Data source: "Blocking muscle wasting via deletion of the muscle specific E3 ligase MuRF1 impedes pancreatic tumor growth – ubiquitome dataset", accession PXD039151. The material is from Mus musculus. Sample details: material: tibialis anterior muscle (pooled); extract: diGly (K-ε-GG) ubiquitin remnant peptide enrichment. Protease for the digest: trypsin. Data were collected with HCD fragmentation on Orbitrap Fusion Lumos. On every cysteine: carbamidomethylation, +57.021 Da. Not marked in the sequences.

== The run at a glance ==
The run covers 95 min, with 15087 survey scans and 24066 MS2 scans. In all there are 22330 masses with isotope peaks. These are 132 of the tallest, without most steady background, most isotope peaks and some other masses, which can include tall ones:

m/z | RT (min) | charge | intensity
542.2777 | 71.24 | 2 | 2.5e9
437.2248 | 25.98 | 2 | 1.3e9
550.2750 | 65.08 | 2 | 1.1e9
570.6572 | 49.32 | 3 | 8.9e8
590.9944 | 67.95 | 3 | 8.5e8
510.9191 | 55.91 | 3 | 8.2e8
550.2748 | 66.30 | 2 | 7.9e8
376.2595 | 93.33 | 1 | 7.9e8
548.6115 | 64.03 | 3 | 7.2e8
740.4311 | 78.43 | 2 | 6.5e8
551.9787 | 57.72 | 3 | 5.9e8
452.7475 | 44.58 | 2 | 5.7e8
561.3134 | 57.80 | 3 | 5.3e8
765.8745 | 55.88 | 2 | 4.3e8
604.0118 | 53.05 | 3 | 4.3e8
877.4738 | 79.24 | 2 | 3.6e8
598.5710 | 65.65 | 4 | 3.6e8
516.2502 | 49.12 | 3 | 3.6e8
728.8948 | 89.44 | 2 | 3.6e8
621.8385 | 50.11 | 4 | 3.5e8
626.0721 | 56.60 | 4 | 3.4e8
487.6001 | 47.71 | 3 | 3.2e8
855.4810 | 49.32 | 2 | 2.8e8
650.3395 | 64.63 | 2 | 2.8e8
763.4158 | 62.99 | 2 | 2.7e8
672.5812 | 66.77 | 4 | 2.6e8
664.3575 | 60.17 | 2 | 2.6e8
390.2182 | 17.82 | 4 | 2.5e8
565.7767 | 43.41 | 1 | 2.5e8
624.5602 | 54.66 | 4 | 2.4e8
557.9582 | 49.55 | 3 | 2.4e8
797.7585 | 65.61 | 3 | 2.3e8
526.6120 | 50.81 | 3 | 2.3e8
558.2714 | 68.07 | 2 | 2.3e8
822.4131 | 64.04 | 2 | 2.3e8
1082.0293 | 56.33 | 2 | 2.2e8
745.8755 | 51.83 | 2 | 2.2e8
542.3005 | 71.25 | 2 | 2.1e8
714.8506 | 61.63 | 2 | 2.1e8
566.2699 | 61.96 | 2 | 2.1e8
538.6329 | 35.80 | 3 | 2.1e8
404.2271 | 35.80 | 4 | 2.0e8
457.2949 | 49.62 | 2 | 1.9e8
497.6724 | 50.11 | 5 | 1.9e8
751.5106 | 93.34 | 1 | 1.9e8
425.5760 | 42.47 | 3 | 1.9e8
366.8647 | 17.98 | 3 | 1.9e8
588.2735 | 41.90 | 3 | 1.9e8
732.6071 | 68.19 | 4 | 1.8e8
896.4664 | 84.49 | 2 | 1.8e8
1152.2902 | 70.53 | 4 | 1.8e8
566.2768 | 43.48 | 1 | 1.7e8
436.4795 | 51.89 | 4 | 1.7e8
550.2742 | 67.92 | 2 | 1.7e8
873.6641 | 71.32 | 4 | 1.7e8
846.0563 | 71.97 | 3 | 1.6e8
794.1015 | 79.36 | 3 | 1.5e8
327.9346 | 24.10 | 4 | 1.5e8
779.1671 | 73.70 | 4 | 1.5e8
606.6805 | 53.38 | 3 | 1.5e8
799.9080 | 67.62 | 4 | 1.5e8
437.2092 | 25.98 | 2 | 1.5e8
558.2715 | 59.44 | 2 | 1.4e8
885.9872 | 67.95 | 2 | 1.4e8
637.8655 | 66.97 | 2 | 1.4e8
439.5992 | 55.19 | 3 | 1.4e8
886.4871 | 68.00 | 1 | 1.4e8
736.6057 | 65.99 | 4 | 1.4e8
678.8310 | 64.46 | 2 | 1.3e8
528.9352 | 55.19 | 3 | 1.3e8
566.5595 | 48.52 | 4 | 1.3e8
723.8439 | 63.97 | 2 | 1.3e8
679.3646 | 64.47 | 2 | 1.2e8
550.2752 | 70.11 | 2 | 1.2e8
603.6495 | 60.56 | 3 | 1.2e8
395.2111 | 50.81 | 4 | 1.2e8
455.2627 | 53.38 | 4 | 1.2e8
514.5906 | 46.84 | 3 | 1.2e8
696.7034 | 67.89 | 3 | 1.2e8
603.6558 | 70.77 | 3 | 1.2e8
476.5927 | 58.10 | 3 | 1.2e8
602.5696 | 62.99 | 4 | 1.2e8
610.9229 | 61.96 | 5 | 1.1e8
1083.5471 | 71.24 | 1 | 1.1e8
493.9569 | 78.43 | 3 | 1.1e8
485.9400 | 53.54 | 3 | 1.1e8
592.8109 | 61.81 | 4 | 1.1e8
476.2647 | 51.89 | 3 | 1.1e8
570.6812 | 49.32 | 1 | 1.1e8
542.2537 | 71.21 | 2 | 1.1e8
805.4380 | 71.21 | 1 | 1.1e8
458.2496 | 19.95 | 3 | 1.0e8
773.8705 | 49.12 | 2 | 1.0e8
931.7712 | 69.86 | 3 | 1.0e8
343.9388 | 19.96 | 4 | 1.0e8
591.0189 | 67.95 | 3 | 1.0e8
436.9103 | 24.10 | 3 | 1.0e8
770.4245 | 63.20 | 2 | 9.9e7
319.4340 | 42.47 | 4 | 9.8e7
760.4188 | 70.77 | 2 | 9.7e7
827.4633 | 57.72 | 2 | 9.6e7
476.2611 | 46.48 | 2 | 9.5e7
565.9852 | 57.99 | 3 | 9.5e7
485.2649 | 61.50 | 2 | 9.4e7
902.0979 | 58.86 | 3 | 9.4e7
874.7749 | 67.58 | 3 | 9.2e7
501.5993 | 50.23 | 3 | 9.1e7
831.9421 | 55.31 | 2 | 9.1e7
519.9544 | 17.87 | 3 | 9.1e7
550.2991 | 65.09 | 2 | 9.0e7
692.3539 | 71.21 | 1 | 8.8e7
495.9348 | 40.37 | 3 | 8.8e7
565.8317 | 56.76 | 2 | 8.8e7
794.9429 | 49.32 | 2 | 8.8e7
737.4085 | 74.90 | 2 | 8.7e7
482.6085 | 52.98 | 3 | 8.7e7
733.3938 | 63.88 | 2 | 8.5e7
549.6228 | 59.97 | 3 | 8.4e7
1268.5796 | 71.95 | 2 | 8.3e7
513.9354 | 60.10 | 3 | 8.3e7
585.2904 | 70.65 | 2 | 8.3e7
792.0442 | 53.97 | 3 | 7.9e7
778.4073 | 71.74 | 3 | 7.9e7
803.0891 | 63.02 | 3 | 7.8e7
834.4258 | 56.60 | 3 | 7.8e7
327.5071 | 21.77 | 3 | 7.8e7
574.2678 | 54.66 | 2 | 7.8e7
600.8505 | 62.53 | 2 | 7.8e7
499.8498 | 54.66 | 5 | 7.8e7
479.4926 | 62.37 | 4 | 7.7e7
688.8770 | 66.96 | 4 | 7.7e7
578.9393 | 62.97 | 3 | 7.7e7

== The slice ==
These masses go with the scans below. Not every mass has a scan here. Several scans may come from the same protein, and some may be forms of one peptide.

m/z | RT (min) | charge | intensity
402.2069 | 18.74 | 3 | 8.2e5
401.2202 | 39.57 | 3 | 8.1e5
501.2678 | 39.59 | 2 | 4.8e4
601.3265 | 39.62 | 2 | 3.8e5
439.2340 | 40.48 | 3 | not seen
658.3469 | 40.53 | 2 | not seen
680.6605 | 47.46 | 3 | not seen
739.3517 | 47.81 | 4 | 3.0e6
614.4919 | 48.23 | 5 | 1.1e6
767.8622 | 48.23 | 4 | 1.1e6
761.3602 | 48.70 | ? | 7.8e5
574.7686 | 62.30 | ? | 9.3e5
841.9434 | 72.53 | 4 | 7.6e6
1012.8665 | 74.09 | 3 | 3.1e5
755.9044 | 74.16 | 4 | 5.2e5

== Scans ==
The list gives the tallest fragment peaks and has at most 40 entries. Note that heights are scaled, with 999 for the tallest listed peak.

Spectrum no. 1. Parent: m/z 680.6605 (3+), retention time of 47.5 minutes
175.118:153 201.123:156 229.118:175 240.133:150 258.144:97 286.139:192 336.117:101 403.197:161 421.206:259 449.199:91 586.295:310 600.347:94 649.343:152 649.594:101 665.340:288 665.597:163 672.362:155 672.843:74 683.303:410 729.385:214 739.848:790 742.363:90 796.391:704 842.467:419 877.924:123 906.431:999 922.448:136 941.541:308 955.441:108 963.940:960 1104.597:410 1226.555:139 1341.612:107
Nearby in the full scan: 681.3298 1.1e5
Suggested sequence: IDGYIISYREEDQPADR (99%)
Annotated peaks: y1 at 175.118 | y5 at 586.295 | y11(2+) at 683.303 | y12(2+) at 739.848 | y13(2+) at 796.391 | y14(2+) at 877.924 | y15(2+) at 906.431 | y16(2+) at 963.940 | b2 at 229.118 | b3 at 286.139 | b4 at 449.199 | y16-NH3(2+) at 955.441 | a2 at 201.123 | a3 at 258.144 | a4 at 421.206 | DGY internal at 336.117

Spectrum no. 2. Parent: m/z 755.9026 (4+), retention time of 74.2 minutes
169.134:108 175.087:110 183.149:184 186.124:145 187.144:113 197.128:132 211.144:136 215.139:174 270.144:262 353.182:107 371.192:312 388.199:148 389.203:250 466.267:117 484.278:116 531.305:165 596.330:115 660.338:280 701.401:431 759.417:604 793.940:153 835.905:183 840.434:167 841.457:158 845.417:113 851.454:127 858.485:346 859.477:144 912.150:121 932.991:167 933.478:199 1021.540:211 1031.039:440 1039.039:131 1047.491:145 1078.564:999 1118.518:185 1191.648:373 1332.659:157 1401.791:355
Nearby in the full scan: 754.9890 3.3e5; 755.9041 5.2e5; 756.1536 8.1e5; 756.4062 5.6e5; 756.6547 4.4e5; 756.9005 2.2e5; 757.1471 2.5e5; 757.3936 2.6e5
Suggested sequence: SSITLAW(ox)GKPVYDGGAPIIGYVVEMRPK (85%); or SSITLAWGKP(ox)VYDGGAPIIGYVVEMRPK (15%)
Annotated peaks, assuming the first: y4 at 531.305 | y5 at 660.338 | y6 at 759.417 | y7 at 858.485 | y8 at 1021.540 | y9 at 1078.564 | y10 at 1191.648 | y10(2+) at 596.330 | y12 at 1401.791 | y12(2+) at 701.401 | y15(2+) at 793.940 | y16(2+) at 851.454 | y17(2+) at 932.991 | y19(2+) at 1031.039 | y23(3+) at 840.434 | b4 at 389.203 | y7-NH3 at 841.457 | b3-H2O at 270.144 | b4-H2O at 371.192 | b5-H2O at 484.278 | PV-CO internal at 169.134 | PI-CO internal at 183.149 | GK internal at 186.124 | IT-CO internal at 187.144 | PV internal at 197.128 | PI internal at 211.144 | IT internal at 215.139 | W(ox)GK internal at 388.199

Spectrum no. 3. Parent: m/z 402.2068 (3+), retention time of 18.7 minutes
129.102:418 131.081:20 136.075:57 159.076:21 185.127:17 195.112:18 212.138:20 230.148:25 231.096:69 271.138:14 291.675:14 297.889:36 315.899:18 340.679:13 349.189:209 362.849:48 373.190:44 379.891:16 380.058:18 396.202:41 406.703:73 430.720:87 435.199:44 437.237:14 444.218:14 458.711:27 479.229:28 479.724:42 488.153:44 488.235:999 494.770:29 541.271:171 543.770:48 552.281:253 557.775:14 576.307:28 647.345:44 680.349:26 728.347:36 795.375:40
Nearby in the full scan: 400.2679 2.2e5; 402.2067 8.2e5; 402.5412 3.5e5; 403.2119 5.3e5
Suggested sequence: TKYDRPGRPD (99%)
Annotated peaks: y2 at 231.096 | y4 at 444.218 | y5 at 541.271 | y5(2+) at 271.138 | y6(2+) at 349.189 | y7(2+) at 406.703 | y8(2+) at 488.235 | y9(2+) at 552.281 | b2 at 230.148 | y6-NH3 at 680.349 | y6-NH3(2+) at 340.679 | y7-NH3 at 795.375 | y8-H2O(2+) at 479.229 | y8-NH3(2+) at 479.724 | y9-NH3(2+) at 543.770 | b2-H2O at 212.138 | prec-H2O(3+) at 396.202 | YDR internal at 435.199 | imm(Y) at 136.075

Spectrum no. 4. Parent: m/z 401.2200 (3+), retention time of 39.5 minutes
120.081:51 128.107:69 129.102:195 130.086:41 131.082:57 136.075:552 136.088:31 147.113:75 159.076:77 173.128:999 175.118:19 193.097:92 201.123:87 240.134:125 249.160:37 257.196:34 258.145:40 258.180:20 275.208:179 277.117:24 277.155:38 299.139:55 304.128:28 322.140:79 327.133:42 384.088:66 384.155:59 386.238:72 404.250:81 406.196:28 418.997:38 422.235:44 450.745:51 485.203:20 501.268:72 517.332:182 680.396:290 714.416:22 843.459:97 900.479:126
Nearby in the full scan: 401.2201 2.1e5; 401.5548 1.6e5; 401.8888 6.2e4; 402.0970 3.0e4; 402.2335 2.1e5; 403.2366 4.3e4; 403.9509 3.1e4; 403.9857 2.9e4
Suggested sequence: SITGYYLEKK (99%)
Annotated peaks: y1 at 147.113 | y2 at 275.208 | y3 at 404.250 | y4 at 517.332 | y5 at 680.396 | y6 at 843.459 | y6(2+) at 422.235 | y7 at 900.479 | y7(2+) at 450.745 | y8(2+) at 501.268 | b2 at 201.123 | y1-H2O at 129.102 | y1-NH3 at 130.086 | y2-H2O at 257.196 | y2-NH3 at 258.180 | y3-H2O at 386.238 | a2 at 173.128 | TG-CO internal at 131.082 | TG internal at 159.076 | EK-H2O internal at 240.134 | YL-CO internal at 249.160 | EK internal at 258.145 | YL internal at 277.155 | YY-CO internal at 299.139 | TGY-H2O internal at 304.128 | TGY internal at 322.140 | YY internal at 327.133 | GYY internal at 384.155 | YLE internal at 406.196 | TGYY internal at 485.203 | imm(Y) at 136.075

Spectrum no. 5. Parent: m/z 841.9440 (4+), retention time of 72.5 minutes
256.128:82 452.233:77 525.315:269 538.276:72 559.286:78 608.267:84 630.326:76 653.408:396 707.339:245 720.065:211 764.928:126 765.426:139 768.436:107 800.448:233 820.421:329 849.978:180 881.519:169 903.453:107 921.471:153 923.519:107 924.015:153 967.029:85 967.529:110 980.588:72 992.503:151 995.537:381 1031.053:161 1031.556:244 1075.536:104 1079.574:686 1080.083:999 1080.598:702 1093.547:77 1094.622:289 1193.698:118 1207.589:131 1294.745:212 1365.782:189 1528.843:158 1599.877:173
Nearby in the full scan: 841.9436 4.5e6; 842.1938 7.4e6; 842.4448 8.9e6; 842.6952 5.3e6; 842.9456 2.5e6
Suggested sequence: SDGGKYVITATNPAGSFVAYATVNVLDKPGPVR (99%)
Annotated peaks: y5 at 525.315 | y6 at 653.408 | y7 at 768.436 | y8 at 881.519 | y9 at 980.588 | y10 at 1094.622 | y11 at 1193.698 | y12 at 1294.745 | y13 at 1365.782 | y14 at 1528.843 | y14(2+) at 764.928 | y15 at 1599.877 | y15(2+) at 800.448 | y16(2+) at 849.978 | y17(2+) at 923.519 | y18(2+) at 967.029 | y19(2+) at 995.537 | y20(2+) at 1031.053 | y21(2+) at 1079.574 | y21(3+) at 720.065 | b6 at 608.267 | b7 at 707.339 | b8 at 820.421 | b9 at 921.471 | b10 at 992.503 | b11 at 1093.547 | b12 at 1207.589 | b9-H2O at 903.453 | b9-H2O(2+) at 452.233 | b11-H2O at 1075.536 | b11-H2O(2+) at 538.276 | PAGSFV internal at 559.286 | y14(2+)+i at 765.426 | y17(2+)+i at 924.015 | y18(2+)+i at 967.529 | y20(2+)+i at 1031.556 | y21(2+)+i at 1080.083

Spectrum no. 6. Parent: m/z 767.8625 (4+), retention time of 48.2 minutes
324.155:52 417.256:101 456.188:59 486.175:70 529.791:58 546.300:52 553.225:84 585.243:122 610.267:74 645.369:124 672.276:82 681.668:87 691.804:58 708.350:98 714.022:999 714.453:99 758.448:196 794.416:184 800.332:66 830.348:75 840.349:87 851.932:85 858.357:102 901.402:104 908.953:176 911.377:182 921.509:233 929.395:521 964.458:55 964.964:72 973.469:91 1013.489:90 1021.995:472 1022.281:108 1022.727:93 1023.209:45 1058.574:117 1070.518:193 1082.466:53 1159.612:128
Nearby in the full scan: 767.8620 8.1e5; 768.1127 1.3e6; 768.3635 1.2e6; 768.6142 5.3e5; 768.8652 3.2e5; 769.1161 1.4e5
Suggested sequence: TSCHVSWAPPENDGGSQVTHYIVEK(gg)R (99%)
Annotated peaks: y2 at 417.256 | y3 at 546.300 | y4 at 645.369 | y5 at 758.448 | y6 at 921.509 | y7 at 1058.574 | y7(2+) at 529.791 | y8 at 1159.612 | y13(2+) at 794.416 | y14(2+) at 851.932 | y15(2+) at 908.953 | y16(2+) at 973.469 | y17(2+) at 1021.995 | y17(3+) at 681.668 | y18(2+) at 1070.518 | y18(3+) at 714.022 | b4 at 486.175 | b5 at 585.243 | b6 at 672.276 | b7 at 858.357 | b8 at 929.395 | y16-H2O(2+) at 964.458 | y16-NH3(2+) at 964.964 | y17-NH3(2+) at 1013.489 | b7-H2O at 840.349 | b8-H2O at 911.377 | b8-H2O(2+) at 456.188 | a8 at 901.402 | PPE internal at 324.155 | PPEND internal at 553.225

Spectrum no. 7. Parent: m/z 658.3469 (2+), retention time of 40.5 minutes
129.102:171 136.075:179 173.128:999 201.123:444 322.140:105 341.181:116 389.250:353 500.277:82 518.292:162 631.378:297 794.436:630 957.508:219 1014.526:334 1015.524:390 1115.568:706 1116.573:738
Compared with scan 4, this peptide measures about 114.04 Da heavier. The peaks in common include that scan's b2. Moved by the same mass: scan 4's y2 to 389.250, y3 to 518.292, y4 to 631.378, y5 to 794.436, y6 to 957.508.
Suggested sequence: SITGYYLEK(gg)K (99%)
Annotated peaks: y2 at 389.250 | y3 at 518.292 | y4 at 631.378 | y5 at 794.436 | y6 at 957.508 | y7 at 1014.526 | y8 at 1115.568 | b2 at 201.123 | y1-H2O at 129.102 | y3-H2O at 500.277 | b4-H2O at 341.181 | a2 at 173.128 | TGY internal at 322.140 | imm(Y) at 136.075 | y7+i at 1015.524 | y8+i at 1116.573

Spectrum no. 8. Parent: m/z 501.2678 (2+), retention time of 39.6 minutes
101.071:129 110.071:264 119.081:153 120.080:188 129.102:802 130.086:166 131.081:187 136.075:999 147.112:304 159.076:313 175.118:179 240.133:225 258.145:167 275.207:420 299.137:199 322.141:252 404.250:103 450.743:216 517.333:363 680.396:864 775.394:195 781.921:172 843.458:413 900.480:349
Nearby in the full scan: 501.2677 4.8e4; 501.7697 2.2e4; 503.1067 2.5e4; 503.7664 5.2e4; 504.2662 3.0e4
Against scan 4, this peptide measures about 200.12 Da lighter. Recurring here: that scan's y1, y2, y3, y4, y5, y6, y7 and y7(2+).
Suggested sequence: TGYYLEKK (99%)
Annotated peaks: y1 at 147.112 | y2 at 275.207 | y3 at 404.250 | y4 at 517.333 | y5 at 680.396 | y6 at 843.458 | y7 at 900.480 | y7(2+) at 450.743 | b2 at 159.076 | b3 at 322.141 | y1-H2O at 129.102 | y1-NH3 at 130.086 | a2 at 131.081 | EK-H2O internal at 240.133 | EK internal at 258.145 | imm(Y) at 136.075

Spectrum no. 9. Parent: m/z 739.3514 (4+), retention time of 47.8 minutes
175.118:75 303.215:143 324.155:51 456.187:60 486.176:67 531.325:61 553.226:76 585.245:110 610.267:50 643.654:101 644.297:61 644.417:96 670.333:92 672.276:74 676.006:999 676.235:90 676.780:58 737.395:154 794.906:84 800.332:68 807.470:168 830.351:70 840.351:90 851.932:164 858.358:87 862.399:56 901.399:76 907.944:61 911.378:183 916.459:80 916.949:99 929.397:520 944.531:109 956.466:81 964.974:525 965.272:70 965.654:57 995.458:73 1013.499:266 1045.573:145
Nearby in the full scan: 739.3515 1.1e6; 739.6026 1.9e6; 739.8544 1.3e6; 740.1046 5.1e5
Against scan 6, this peptide measures about 114.04 Da lighter. Shared peaks include that scan's b4, b5, b6, b7 and b8. Shifted by that mass: scan 6's y2 to 303.215, y4 to 531.325, y5 to 644.417, y6 to 807.470, y7 to 944.531.
Suggested sequence: TSCHVSWAPPENDGGSQVTHYIVEKR (99%)
Annotated peaks: y1 at 175.118 | y2 at 303.215 | y4 at 531.325 | y5 at 644.417 | y6 at 807.470 | y7 at 944.531 | y8 at 1045.573 | y13(2+) at 737.395 | y14(2+) at 794.906 | y15(2+) at 851.932 | y16(2+) at 916.459 | y17(2+) at 964.974 | y17(3+) at 643.654 | y18(2+) at 1013.499 | y18(3+) at 676.006 | b4 at 486.176 | b5 at 585.245 | b6 at 672.276 | b7 at 858.358 | b8 at 929.397 | y16-NH3(2+) at 907.944 | y17-NH3(2+) at 956.466 | b7-H2O at 840.351 | b8-H2O at 911.378 | a8 at 901.399 | PPE internal at 324.155 | PPEND internal at 553.226

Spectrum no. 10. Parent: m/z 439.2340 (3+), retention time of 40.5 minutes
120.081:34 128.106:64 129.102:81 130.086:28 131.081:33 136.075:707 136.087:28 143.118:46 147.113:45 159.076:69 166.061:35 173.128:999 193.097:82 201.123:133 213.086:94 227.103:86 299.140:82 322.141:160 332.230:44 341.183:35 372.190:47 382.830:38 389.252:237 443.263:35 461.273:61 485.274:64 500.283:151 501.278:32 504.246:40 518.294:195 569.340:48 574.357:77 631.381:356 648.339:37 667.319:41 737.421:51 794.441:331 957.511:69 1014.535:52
Same neutral mass as scan 7, in a different charge state and at about the same time. The peaks in common include that scan's b2, y2, y3, y4, y5, y6 and y7.
Suggested sequence: SITGYYLEK(gg)K (99%)
Annotated peaks: y1 at 147.113 | y2 at 389.252 | y3 at 518.294 | y4 at 631.381 | y5 at 794.441 | y6 at 957.511 | y7 at 1014.535 | b2 at 201.123 | y1-H2O at 129.102 | y1-NH3 at 130.086 | y3-H2O at 500.283 | b4-H2O at 341.183 | b5-H2O at 504.246 | b6-H2O at 667.319 | a2 at 173.128 | TG-CO internal at 131.081 | TG internal at 159.076 | TGY internal at 322.141 | EK(gg) internal at 372.190 | LEK(gg) internal at 485.274 | YLEK(gg) internal at 648.339 | imm(Y) at 136.075

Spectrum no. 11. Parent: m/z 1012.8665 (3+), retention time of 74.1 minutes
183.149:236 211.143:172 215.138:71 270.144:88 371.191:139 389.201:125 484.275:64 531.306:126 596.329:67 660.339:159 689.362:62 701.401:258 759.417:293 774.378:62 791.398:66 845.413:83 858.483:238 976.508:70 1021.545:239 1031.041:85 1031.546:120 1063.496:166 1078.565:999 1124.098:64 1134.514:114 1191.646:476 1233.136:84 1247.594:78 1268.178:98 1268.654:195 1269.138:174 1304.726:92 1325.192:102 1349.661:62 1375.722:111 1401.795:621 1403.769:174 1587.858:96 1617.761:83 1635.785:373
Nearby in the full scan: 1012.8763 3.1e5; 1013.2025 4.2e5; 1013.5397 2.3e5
Suggested sequence: SSITLAW(diox)GKPVYDGGAPIIGYVVEMRPK (40%)
Annotated peaks: y4 at 531.306 | y5 at 660.339 | y6 at 759.417 | y7 at 858.483 | y8 at 1021.545 | y9 at 1078.565 | y10 at 1191.646 | y10(2+) at 596.329 | y11 at 1304.726 | y12 at 1401.795 | y12(2+) at 701.401 | y19(2+) at 1031.041 | b4 at 389.201 | b7 at 791.398 | b9 at 976.508 | b16 at 1635.785 | b3-H2O at 270.144 | b4-H2O at 371.191 | b5-H2O at 484.275 | b15-NH3(2+) at 774.378 | b16-H2O at 1617.761 | PI-CO internal at 183.149 | PI internal at 211.143 | IT internal at 215.138 | y19(2+)+i at 1031.546

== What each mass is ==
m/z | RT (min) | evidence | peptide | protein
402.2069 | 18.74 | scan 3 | TKYDRPGRPD | Ttn
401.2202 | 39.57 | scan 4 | SITGYYLEKK | Ttn
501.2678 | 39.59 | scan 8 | TGYYLEKK | Ttn
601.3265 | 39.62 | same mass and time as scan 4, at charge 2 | SITGYYLEKK | Ttn
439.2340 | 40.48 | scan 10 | SITGYYLEK(gg)K | Ttn
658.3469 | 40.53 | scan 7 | SITGYYLEK(gg)K | Ttn
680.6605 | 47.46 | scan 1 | IDGYIISYREEDQPADR | Ttn
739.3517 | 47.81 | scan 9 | TSCHVSWAPPENDGGSQVTHYIVEKR | Ttn
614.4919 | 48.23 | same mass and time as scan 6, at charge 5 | TSCHVSWAPPENDGGSQVTHYIVEK(gg)R | Ttn
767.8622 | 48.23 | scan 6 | TSCHVSWAPPENDGGSQVTHYIVEK(gg)R | Ttn
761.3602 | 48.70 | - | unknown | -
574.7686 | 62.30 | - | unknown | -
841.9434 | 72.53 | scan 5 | SDGGKYVITATNPAGSFVAYATVNVLDKPGPVR | Ttn
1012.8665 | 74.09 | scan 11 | SSITLAW(diox)GKPVYDGGAPIIGYVVEMRPK (only a guess) | Ttn, if the peptide is right
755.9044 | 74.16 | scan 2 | SSITLAW(ox)GKPVYDGGAPIIGYVVEMRPK (site uncertain) | Ttn

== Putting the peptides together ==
- Scans 1, 2, 3, 4, 5, 6, 7, 8, 9 and 10: 7 peptides of Titin (Ttn, A2ASS6). These scans cover residues 20058-20090, 20180-20189, 20215-20224, 20300-20327, 20502-20527 and 20619-20635 of its 35213 residues. Scan 11 may belong here too.